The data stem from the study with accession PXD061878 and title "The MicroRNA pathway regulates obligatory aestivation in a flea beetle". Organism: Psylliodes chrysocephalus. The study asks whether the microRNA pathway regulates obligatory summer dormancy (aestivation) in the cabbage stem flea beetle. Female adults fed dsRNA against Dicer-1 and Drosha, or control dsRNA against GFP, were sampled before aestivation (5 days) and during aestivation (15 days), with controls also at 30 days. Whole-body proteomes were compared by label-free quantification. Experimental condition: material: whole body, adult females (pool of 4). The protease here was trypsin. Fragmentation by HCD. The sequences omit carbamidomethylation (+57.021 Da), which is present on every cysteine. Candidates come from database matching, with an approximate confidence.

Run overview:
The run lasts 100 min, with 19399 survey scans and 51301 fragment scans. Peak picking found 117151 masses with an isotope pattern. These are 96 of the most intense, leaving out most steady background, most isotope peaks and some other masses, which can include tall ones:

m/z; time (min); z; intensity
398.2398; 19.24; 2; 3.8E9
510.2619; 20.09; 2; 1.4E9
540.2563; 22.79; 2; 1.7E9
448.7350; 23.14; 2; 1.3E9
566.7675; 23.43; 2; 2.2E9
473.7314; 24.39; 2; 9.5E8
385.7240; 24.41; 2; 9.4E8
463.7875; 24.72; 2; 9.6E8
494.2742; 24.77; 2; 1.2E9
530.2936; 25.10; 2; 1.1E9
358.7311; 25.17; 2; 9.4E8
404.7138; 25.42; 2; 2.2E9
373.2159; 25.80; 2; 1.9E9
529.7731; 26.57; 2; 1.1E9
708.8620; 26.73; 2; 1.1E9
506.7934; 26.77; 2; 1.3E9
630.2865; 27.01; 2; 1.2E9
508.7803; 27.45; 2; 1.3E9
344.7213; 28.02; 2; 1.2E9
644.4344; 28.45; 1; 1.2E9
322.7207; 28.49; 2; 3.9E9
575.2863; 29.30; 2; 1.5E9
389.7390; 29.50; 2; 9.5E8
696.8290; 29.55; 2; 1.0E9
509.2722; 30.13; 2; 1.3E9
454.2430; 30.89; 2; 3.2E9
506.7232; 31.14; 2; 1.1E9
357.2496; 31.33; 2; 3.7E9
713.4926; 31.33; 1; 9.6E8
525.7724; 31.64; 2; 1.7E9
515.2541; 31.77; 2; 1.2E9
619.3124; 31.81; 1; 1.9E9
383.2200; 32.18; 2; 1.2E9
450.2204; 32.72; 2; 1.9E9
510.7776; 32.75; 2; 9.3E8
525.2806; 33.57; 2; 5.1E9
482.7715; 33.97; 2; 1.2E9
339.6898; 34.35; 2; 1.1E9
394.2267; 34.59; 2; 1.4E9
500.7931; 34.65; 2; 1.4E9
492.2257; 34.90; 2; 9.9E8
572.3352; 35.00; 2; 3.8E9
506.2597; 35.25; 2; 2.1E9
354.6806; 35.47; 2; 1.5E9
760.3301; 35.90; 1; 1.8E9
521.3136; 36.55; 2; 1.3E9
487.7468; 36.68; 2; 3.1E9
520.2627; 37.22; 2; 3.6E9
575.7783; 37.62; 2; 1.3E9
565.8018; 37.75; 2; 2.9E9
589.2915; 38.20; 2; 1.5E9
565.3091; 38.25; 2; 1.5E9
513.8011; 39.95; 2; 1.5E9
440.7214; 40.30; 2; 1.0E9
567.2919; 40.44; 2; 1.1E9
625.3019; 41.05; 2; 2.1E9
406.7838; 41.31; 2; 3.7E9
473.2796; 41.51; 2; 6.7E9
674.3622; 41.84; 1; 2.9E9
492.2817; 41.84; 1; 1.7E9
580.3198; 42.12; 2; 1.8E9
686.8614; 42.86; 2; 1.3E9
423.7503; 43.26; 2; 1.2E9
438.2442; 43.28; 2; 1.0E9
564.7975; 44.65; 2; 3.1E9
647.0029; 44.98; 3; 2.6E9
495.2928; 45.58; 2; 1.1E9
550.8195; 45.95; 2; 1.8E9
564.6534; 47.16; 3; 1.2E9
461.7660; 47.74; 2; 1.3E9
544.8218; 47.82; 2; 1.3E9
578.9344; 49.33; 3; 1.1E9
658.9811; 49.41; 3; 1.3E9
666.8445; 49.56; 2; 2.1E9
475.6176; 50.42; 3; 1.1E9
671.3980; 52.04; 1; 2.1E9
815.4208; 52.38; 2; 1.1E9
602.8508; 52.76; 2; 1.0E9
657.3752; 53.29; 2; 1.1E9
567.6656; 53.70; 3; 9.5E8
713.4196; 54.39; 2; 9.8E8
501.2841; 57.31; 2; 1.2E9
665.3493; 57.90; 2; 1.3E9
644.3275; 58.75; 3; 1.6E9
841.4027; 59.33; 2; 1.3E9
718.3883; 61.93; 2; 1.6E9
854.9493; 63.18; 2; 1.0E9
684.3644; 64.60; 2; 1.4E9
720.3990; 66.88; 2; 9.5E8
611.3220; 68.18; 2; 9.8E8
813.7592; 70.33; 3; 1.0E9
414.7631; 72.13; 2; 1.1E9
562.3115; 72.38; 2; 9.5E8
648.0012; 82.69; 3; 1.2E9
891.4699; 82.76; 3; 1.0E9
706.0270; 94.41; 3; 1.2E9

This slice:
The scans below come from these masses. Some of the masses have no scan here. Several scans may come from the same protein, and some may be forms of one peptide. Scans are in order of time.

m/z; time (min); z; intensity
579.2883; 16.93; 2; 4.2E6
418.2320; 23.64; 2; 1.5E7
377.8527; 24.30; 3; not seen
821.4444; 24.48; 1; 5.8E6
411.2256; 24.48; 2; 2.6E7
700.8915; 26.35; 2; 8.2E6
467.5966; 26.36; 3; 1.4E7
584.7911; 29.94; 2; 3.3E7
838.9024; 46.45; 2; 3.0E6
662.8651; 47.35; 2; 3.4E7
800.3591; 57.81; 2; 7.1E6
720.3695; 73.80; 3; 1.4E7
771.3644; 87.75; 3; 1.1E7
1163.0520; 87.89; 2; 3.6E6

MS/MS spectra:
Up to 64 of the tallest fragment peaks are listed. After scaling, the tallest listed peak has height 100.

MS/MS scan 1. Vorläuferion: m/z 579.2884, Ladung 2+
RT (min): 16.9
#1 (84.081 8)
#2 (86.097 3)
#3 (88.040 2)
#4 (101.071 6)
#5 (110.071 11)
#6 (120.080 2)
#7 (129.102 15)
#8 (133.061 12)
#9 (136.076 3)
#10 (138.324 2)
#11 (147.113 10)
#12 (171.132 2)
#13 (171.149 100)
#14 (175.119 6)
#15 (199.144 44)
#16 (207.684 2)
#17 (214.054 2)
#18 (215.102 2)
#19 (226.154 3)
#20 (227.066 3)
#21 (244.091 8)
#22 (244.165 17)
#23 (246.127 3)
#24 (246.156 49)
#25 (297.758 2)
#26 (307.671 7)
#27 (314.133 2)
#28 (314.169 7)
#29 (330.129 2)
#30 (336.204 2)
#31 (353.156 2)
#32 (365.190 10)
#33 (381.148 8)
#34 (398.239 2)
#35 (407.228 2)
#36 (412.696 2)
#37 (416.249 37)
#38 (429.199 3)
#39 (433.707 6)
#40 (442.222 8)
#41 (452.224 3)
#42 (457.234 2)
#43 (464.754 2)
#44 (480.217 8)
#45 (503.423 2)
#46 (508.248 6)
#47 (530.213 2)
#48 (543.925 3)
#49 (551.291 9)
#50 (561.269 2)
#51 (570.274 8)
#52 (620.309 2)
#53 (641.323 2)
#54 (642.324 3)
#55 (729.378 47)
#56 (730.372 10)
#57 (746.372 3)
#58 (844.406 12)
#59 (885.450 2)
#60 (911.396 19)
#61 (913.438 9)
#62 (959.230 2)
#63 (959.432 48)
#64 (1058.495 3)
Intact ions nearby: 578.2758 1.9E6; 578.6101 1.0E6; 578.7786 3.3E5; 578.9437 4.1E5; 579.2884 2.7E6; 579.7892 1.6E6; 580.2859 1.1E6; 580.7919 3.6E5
Ion assignments: 147.113 = y1; 416.249 = y4; 729.378 = y7; 365.190 = y7++; 844.406 = y8; 959.432 = y9; 480.217 = y9++; 1058.495 = y10; 199.144 = b2; 314.169 = b3; 429.199 = b4; 129.102 = y1-H2O; 398.239 = y4-H2O; 508.248 = b5-H2O; 171.149 = a2; 570.274 = precursor-H2O++; 215.102 = VD internal; 314.133 = DPT internal; 330.129 = VDD internal; 84.081 = imm K-NH3; 88.040 = imm D
Proposed sequence: VVDDPTDPTAK (high, 99%)

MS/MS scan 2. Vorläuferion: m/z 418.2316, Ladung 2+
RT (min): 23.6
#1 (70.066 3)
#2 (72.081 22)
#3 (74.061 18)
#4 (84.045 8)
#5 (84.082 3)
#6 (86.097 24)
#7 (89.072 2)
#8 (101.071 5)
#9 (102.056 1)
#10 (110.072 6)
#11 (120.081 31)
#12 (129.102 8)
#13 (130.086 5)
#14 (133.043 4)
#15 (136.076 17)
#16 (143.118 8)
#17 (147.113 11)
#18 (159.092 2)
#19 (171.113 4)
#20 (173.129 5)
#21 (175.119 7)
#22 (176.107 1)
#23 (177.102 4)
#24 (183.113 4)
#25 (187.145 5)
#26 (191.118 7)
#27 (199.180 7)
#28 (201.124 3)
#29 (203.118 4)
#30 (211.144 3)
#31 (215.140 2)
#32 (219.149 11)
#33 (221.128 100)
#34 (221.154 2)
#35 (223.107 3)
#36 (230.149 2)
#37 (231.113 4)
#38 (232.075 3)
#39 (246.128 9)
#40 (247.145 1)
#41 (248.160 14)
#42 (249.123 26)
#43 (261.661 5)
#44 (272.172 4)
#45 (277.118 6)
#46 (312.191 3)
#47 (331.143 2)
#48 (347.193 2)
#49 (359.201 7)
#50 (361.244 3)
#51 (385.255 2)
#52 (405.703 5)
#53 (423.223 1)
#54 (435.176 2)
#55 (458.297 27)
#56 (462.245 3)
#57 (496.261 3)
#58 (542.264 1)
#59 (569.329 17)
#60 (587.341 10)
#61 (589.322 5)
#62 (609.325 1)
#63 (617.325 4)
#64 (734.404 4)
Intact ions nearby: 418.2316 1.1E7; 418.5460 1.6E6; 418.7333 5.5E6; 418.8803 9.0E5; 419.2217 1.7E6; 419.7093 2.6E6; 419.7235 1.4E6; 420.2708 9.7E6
Ion assignments: 147.113 = y1; 248.160 = y2; 361.244 = y3; 458.297 = y4; 587.341 = y5; 734.404 = y6; 249.123 = b2; 129.102 = y1-H2O; 130.086 = y1-NH3; 230.149 = y2-H2O; 569.329 = y5-H2O; 231.113 = b2-H2O; 74.061 = a1; 221.128 = a2; 187.145 = LT-CO internal; 211.144 = PL internal; 215.140 = LT internal; 277.118 = FE internal; 312.191 = PLT internal; 70.066 = imm P; 84.045 = imm E-H2O; 84.082 = imm K-NH3; 86.097 = imm L/I; 102.056 = imm E; 120.081 = imm F
Proposed sequence: TFEPLTK (high, 99%)

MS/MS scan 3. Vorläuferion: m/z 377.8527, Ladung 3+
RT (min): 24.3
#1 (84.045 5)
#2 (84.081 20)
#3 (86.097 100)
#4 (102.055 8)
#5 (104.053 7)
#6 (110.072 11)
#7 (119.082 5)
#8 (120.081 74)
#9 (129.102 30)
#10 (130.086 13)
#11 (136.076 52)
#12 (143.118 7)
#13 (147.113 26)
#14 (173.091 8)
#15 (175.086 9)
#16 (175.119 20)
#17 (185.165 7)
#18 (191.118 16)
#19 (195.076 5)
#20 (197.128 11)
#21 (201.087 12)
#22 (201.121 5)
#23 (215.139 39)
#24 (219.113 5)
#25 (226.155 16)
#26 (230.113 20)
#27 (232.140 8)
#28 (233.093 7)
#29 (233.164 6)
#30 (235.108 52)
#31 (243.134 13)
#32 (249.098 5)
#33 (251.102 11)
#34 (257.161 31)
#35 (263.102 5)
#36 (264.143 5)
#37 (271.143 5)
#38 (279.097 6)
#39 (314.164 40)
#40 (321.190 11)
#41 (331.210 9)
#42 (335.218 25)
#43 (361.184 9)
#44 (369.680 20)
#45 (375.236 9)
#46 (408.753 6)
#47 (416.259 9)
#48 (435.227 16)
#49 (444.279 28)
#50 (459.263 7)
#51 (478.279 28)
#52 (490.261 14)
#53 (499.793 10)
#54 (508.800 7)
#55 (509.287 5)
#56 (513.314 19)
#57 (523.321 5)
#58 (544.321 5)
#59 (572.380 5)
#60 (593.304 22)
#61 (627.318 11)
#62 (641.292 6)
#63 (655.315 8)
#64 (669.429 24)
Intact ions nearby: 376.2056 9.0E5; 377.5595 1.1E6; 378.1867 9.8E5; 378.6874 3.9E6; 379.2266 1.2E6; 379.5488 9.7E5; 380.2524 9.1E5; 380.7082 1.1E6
Ion assignments: 175.119 = y1; 375.236 = y3; 490.261 = y4; 627.318 = y5; 314.164 = y5++; 435.227 = y7++; 263.102 = b2; 257.161 = y2-NH3; 369.680 = y6-H2O++; 235.108 = a2; 84.045 = imm E-H2O; 86.097 = imm L/I; 102.055 = imm E; 110.072 = imm H; 120.081 = imm F
Proposed sequence: DFLEHDTVR (high, 99%)

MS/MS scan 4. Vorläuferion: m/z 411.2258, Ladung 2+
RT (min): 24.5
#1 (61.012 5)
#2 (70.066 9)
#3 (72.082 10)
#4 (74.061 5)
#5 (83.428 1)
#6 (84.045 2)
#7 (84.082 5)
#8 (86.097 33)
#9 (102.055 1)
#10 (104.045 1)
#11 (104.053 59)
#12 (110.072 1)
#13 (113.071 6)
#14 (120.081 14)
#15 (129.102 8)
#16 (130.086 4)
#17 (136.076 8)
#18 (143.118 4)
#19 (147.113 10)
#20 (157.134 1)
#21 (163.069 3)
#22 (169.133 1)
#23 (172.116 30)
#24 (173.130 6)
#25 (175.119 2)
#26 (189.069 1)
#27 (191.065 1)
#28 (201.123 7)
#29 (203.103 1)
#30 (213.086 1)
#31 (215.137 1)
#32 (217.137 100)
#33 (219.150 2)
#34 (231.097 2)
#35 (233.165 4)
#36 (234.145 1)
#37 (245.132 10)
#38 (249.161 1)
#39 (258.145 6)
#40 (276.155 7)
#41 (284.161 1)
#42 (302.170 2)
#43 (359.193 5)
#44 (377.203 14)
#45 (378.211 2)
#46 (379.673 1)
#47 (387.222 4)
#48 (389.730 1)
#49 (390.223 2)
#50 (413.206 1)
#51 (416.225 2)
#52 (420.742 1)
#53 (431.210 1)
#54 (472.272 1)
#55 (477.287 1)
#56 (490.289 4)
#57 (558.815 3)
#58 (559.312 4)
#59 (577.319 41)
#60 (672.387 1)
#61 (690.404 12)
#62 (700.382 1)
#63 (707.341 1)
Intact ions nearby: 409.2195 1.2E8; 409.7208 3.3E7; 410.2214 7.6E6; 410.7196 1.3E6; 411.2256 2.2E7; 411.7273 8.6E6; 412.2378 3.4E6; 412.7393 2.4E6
Ion assignments: 147.113 = y1; 276.155 = y2; 377.203 = y3; 490.289 = y4; 577.319 = y5; 690.404 = y6; 245.132 = b2; 129.102 = y1-H2O; 130.086 = y1-NH3; 258.145 = y2-H2O; 359.193 = y3-H2O; 472.272 = y4-H2O; 559.312 = y5-H2O; 672.387 = y6-H2O; 217.137 = a2; 173.130 = LS-CO internal; 201.123 = LS internal; 203.103 = TE-CO internal; 213.086 = TE-H2O internal; 215.137 = LT internal; 231.097 = TE internal; 284.161 = SLT-H2O internal; 302.170 = SLT internal; 74.061 = imm T; 84.045 = imm E-H2O; 84.082 = imm K-NH3; 86.097 = imm L/I; 102.055 = imm E; 104.053 = imm M
Proposed sequence: MLSLTEK (high, 99%)

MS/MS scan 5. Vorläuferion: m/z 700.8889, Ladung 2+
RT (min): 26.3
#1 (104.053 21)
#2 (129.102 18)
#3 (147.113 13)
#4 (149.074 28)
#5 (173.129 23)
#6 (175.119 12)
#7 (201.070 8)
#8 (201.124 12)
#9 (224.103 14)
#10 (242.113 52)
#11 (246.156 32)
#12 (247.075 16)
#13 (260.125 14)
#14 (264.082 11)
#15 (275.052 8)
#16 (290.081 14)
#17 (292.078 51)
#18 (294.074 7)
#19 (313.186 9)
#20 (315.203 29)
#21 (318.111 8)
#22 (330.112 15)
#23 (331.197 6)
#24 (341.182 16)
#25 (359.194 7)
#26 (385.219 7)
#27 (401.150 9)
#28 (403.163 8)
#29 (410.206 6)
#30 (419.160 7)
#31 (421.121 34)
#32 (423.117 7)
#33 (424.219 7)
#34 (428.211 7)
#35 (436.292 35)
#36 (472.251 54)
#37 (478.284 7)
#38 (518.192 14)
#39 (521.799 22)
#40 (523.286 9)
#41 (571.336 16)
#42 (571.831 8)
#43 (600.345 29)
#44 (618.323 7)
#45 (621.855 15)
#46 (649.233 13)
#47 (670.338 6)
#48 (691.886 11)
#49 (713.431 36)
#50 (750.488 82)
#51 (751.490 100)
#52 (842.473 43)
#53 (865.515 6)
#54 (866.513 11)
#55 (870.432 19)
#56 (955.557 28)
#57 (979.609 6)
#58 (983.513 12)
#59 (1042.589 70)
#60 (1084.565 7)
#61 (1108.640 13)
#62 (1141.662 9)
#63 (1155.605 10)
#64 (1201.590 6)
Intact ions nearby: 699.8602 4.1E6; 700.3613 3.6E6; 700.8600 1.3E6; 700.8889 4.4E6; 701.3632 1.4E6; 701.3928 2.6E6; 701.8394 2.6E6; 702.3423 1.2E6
Ion assignments: 175.119 = y1; 246.156 = y2; 472.251 = y4; 600.345 = y5; 713.431 = y6; 842.473 = y7; 955.557 = y8; 478.284 = y8++; 1042.589 = y9; 521.799 = y9++; 1141.662 = y10; 571.336 = y10++; 621.855 = y11++; 260.125 = b3; 359.194 = b4; 242.113 = b3-H2O; 341.182 = b4-H2O; 428.211 = b5-H2O; 670.338 = b7-H2O; 331.197 = a4; 691.886 = precursor-H2O++
Proposed sequence: GTTVSLELKPEAR (high, 99%)

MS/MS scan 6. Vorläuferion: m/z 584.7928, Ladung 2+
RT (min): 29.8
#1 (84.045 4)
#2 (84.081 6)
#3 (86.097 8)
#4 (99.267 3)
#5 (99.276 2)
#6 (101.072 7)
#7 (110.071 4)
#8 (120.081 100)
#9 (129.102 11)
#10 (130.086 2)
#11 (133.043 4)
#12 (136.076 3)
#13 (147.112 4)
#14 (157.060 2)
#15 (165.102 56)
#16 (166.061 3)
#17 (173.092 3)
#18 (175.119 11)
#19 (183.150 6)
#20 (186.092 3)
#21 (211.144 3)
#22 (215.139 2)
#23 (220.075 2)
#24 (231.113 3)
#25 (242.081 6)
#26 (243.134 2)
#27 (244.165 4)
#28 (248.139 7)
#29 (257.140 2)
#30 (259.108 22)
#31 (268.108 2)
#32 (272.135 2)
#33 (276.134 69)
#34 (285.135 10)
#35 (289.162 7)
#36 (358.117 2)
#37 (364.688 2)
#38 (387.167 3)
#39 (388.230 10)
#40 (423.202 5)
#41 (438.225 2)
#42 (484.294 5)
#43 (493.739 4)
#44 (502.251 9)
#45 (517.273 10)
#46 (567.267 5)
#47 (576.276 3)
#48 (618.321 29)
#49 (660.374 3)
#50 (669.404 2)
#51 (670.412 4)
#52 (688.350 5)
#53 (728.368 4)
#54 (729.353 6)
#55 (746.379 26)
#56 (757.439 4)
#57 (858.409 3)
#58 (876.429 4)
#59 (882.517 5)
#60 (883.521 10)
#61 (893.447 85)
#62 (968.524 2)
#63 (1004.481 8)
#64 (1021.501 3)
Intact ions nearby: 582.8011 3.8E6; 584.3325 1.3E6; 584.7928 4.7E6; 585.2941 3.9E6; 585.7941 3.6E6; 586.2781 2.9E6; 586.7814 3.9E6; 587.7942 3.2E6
Ion assignments: 175.119 = y1; 289.162 = y2; 388.230 = y3; 517.273 = y4; 618.321 = y5; 746.379 = y6; 893.447 = y7; 1021.501 = y8; 276.134 = b2; 423.202 = b3; 272.135 = y2-NH3; 728.368 = y6-H2O; 729.353 = y6-NH3; 364.688 = y6-H2O++; 876.429 = y7-NH3; 438.225 = y7-H2O++; 1004.481 = y8-NH3; 502.251 = y8-H2O++; 259.108 = b2-NH3; 248.139 = a2; 576.276 = precursor-NH3++; 84.045 = imm E-H2O; 101.072 = imm Q; 120.081 = imm F
Proposed sequence: FQFQTEVNR (high, 99%)

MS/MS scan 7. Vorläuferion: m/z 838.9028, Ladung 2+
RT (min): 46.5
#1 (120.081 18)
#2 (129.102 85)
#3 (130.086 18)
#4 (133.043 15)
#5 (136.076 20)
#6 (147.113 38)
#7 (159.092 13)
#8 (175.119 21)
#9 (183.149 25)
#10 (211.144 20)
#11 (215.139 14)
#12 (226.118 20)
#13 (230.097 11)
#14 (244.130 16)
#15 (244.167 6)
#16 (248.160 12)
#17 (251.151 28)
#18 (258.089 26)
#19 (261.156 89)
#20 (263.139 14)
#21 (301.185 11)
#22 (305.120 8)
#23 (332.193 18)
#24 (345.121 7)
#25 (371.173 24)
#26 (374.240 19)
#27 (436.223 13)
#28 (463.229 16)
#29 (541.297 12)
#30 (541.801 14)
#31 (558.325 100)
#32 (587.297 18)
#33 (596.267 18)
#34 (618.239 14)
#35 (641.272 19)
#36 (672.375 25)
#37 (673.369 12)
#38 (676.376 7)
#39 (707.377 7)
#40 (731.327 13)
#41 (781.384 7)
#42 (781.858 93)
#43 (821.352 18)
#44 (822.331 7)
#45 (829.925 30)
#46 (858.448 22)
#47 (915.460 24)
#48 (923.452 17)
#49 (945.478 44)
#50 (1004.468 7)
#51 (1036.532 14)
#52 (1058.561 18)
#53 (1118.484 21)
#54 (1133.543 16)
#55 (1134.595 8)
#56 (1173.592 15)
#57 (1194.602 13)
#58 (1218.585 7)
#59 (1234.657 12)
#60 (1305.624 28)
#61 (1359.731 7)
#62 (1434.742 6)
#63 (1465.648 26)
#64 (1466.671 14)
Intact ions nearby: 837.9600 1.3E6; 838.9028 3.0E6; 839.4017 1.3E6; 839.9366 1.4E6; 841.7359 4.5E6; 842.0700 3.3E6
Ion assignments: 147.113 = y1; 248.160 = y2; 436.223 = y4; 707.377 = y7; 923.452 = y9; 1036.532 = y10; 1173.592 = y11; 587.297 = y11++; 781.384 = y15++; 641.272 = b6; 129.102 = y1-H2O; 130.086 = y1-NH3
Proposed sequence: DSGMLHITDTGIGMTK (fairly high, 90%)
Apparently also in the isolation window: LPCSCLSWNPSLNK (2+, m/z 838.40): 211.144 = b2; 261.156 = y2; 371.173 = b3; 374.240 = y3; 558.325 = y5; 618.239 = b5; 858.448 = y7; 945.478 = y8; 1058.561 = y9; 1218.585 = y10; 1305.624 = y11; 1465.648 = y12

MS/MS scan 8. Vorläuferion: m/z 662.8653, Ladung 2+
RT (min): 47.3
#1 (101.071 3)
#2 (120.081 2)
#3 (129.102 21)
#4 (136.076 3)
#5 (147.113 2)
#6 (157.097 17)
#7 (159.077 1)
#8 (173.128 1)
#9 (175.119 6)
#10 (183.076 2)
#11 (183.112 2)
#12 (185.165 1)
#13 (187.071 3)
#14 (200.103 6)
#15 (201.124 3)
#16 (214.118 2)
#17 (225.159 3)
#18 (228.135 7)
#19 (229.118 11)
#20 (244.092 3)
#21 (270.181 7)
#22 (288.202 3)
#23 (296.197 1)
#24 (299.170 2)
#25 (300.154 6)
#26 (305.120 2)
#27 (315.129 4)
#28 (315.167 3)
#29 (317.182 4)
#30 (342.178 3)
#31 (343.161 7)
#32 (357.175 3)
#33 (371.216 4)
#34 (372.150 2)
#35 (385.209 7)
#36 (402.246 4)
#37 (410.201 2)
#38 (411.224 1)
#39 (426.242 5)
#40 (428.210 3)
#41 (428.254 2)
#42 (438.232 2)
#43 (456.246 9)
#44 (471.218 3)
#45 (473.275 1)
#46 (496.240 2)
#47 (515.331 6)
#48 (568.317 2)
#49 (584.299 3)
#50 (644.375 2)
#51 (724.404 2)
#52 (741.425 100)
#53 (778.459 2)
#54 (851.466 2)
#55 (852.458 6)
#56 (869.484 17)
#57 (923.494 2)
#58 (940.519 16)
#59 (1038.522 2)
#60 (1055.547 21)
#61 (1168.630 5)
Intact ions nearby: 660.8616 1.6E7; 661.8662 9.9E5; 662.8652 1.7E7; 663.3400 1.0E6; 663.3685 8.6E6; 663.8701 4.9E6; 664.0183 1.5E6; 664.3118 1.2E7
Ion assignments: 175.119 = y1; 288.202 = y2; 402.246 = y3; 515.331 = y4; 644.375 = y5; 741.425 = y6; 371.216 = y6++; 869.484 = y7; 940.519 = y8; 1055.547 = y9; 1168.630 = y10; 157.097 = b2; 270.181 = b3; 385.209 = b4; 456.246 = b5; 584.299 = b6; 724.404 = y6-NH3; 851.466 = y7-H2O; 852.458 = y7-NH3; 426.242 = y7-H2O++; 1038.522 = y9-NH3; 438.232 = b5-H2O; 129.102 = a2; 159.077 = DA-CO internal; 187.071 = DA internal; 200.103 = AQ internal; 201.124 = LD-CO internal; 228.135 = LN internal; 229.118 = LD internal; 300.154 = LDA internal; 315.129 = DAQ internal; 357.175 = ELN internal; 101.071 = imm Q
Proposed sequence: GVLDAQPELNIR (high, 99%)

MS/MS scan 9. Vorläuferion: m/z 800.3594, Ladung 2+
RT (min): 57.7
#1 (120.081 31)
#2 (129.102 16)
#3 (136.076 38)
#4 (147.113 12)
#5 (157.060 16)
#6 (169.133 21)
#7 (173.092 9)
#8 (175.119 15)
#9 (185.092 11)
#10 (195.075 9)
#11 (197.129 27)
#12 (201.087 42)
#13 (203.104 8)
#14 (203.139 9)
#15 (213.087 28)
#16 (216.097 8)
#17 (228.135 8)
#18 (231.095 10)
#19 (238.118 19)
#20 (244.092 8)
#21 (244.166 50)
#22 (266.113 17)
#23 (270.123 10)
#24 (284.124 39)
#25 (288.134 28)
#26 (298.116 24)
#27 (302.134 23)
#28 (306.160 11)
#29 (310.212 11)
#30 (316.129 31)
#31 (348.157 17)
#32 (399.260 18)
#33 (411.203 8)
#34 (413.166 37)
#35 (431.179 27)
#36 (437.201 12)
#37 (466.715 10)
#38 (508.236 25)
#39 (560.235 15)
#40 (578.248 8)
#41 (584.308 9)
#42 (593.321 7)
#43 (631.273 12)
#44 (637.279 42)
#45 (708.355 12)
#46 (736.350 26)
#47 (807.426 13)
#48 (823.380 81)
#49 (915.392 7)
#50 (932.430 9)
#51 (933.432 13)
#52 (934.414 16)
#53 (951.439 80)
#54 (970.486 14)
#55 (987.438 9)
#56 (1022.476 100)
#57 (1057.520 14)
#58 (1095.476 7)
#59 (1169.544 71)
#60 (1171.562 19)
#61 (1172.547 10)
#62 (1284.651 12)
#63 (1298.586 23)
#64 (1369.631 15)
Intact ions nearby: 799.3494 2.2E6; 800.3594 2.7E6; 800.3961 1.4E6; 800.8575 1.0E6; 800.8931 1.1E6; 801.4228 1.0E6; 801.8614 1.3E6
Ion assignments: 175.119 = y1; 306.160 = y2; 437.201 = y3; 508.236 = y4; 637.279 = y5; 736.350 = y6; 823.380 = y7; 951.439 = y8; 1022.476 = y9; 1169.544 = y10; 1298.586 = y11; 1369.631 = y12; 231.095 = b2; 302.134 = b3; 431.179 = b4; 578.248 = b5; 933.432 = y8-H2O; 934.414 = y8-NH3; 213.087 = b2-H2O; 284.124 = b3-H2O; 413.166 = b4-H2O; 560.235 = b5-H2O; 631.273 = b6-H2O; 203.104 = a2; 173.092 = TA internal; 201.087 = AE internal; 216.097 = QS internal; 348.157 = AEF internal; 120.081 = imm F
Proposed sequence: ETAEFAQSVEAMMR (high, 99%)

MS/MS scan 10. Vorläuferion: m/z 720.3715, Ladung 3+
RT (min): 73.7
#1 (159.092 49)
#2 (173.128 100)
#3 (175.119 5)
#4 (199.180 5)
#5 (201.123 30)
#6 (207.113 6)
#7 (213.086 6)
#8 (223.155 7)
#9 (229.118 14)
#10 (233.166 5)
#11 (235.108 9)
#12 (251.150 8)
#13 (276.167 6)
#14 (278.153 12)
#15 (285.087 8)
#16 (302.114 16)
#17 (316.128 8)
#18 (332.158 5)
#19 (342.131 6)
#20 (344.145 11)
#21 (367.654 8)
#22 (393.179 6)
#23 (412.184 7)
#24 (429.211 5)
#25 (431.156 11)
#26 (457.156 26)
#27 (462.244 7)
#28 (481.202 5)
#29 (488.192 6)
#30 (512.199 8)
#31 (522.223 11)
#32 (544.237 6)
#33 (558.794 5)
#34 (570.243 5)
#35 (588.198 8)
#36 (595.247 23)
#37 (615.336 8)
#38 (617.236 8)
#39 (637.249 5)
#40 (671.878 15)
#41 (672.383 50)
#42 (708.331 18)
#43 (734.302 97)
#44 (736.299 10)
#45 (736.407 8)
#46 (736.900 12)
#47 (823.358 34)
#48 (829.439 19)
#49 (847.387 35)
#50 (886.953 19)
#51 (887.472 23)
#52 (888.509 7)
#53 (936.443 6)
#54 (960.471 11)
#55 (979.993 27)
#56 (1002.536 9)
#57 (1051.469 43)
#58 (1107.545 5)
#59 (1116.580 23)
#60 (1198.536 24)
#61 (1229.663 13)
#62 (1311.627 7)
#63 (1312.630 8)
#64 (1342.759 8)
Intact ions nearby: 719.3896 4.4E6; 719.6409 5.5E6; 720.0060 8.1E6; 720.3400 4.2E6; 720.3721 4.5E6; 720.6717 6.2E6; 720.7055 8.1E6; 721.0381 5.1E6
Ion assignments: 175.119 = y1; 276.167 = y2; 462.244 = y3; 672.383 = y5; 1002.536 = y8; 1116.580 = y9; 558.794 = y9++; 1229.663 = y10; 615.336 = y10++; 1342.759 = y11; 671.878 = y11++; 829.439 = y13++; 886.953 = y14++; 979.993 = y15++; 201.123 = b2; 173.128 = a2; 429.211 = WEL internal; 431.156 = DWE internal; 488.192 = WDW internal; 544.237 = DWEL internal; 617.236 = WDWE internal; 159.092 = imm W
Proposed sequence: TVWDWELLNDSKPIWTR (high, 99%)
Apparently also in the isolation window: HIDDNIDLDFIIPDEDMK (3+, m/z 720.01): 251.150 = b2; 278.153 = y2; 393.179 = y3; 481.202 = b4; 522.223 = y4; 595.247 = b5; 637.249 = y5; 708.331 = b6; 734.302 = y6; 823.358 = b7; 847.387 = y7; 936.443 = b8; 960.471 = y8; 1051.469 = b9; 1107.545 = y9; 1198.536 = b10; 1311.627 = b11

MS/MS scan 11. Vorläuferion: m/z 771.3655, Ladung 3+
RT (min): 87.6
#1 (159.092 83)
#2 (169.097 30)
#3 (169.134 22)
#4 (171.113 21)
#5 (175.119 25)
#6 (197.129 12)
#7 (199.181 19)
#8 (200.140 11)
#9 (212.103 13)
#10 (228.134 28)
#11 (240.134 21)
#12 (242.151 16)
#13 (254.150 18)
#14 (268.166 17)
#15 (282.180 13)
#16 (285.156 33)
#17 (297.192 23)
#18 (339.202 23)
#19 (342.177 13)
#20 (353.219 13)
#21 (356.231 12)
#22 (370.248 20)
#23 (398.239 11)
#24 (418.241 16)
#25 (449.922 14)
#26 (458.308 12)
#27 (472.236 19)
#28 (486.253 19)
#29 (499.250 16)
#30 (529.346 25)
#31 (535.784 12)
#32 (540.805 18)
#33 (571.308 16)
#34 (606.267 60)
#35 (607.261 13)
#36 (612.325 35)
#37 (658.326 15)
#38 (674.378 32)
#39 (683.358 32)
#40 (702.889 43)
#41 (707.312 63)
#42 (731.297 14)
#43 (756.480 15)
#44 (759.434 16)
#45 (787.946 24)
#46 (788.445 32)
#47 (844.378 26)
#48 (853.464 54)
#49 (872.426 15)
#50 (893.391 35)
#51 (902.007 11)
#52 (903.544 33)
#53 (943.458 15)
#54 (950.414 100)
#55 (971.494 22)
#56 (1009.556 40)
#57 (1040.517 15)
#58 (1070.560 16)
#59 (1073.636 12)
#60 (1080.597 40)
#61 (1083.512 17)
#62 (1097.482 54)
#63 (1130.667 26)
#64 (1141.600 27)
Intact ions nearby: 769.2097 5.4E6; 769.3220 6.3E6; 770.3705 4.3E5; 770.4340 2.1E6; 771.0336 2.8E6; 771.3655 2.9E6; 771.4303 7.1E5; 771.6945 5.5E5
Ion assignments: 175.119 = y1; 606.267 = y5; 707.312 = y6; 893.391 = y7; 950.414 = y8; 1097.482 = y9; 731.297 = b7; 844.378 = b8; 943.458 = b9; 1083.512 = b11-H2O; 159.092 = imm W
Proposed sequence: LSDSPCALVASLFGWTGNMER with an M+1 precursor (fairly high, 90%)

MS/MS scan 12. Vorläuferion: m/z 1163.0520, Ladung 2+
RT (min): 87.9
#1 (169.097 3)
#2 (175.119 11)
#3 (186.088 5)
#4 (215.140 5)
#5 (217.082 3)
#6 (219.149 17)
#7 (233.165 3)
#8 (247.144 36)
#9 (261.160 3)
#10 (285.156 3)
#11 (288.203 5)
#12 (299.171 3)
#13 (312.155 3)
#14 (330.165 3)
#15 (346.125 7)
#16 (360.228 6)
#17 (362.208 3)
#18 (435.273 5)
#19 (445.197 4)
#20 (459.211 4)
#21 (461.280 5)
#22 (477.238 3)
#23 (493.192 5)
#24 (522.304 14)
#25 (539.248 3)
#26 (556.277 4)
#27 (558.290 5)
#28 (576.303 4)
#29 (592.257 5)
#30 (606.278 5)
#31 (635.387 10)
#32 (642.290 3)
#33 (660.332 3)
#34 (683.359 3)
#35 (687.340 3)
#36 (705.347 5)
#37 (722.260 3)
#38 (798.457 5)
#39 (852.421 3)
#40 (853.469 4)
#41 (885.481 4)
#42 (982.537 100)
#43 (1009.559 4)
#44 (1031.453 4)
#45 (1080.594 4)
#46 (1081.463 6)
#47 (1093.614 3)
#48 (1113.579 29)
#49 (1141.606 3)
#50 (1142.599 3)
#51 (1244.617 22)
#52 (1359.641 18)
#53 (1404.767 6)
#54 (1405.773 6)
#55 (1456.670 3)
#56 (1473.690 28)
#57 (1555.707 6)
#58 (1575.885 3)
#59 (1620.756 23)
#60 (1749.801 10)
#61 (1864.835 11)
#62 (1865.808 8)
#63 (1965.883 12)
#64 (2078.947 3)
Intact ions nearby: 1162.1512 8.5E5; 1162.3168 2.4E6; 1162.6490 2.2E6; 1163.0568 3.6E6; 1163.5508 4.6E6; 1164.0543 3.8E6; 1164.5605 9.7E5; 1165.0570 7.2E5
Ion assignments: 175.119 = y1; 288.203 = y2; 435.273 = y3; 522.304 = y4; 635.387 = y5; 798.457 = y6; 885.481 = y7; 982.537 = y8; 1113.579 = y9; 1244.617 = y10; 1359.641 = y11; 1473.690 = y12; 1620.756 = y13; 1749.801 = y14; 1864.835 = y15; 1965.883 = y16; 2078.947 = y17; 247.144 = b2; 360.228 = b3; 461.280 = b4; 576.303 = b5; 705.347 = b6; 852.421 = b7; 1456.670 = y12-NH3; 558.290 = b5-H2O; 687.340 = b6-H2O; 219.149 = a2; 215.140 = IT internal; 217.082 = TD internal; 233.165 = FI-CO internal; 261.160 = FI internal; 312.155 = ITD-H2O internal; 330.165 = ITD internal; 346.125 = TDE internal; 362.208 = FIT internal; 459.211 = ITDE internal; 477.238 = FITD internal; 493.192 = TDEF internal
Proposed sequence: VFITDEFNDMMPSYLSFIR (high, 99%)

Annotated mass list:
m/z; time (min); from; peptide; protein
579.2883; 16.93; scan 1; VVDDPTDPTAK; Heat shock protein 83 (A0A9P0CMD7)
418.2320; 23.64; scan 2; TFEPLTK; Heat shock protein 83 (A0A9P0CMD7)
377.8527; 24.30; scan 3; DFLEHDTVR; Heat shock protein 83 (A0A9P0CMD7)
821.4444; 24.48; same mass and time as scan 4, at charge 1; MLSLTEK; Heat shock protein 83 (A0A9P0CMD7)
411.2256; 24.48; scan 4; MLSLTEK; Heat shock protein 83 (A0A9P0CMD7)
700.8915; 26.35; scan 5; GTTVSLELKPEAR; Heat shock protein 83 (A0A9P0CMD7)
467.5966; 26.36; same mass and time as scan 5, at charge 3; GTTVSLELKPEAR; Heat shock protein 83 (A0A9P0CMD7)
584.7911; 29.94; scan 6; FQFQTEVNR; Heat shock protein 83 (A0A9P0CMD7)
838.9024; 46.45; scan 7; DSGMLHITDTGIGMTK; Heat shock protein 83 (A0A9P0CMD7)
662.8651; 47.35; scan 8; GVLDAQPELNIR; Heat shock protein 83 (A0A9P0CMD7)
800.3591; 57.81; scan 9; ETAEFAQSVEAMMR; Heat shock protein 83 (A0A9P0CMD7)
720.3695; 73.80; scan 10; TVWDWELLNDSKPIWTR; Heat shock protein 83 (A0A9P0CMD7)
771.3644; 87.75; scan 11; LSDSPCALVASLFGWTGNMER with an M+1 precursor; Heat shock protein 83 (A0A9P0CMD7)
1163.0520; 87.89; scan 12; VFITDEFNDMMPSYLSFIR; Heat shock protein 83 (A0A9P0CMD7)

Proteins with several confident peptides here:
- Scans 1, 2, 3, 4, 5, 6, 7, 8, 9, 10, 11 and 12: 12 peptides of Heat shock protein 83 (PSYICH_LOCUS3744, A0A9P0CMD7). These scans cover residues 76-84, 117-135, 141-156, 243-264, 328-344, 414-432, 610-616, 636-656, 697-707 and 727-740 of its 782 residues.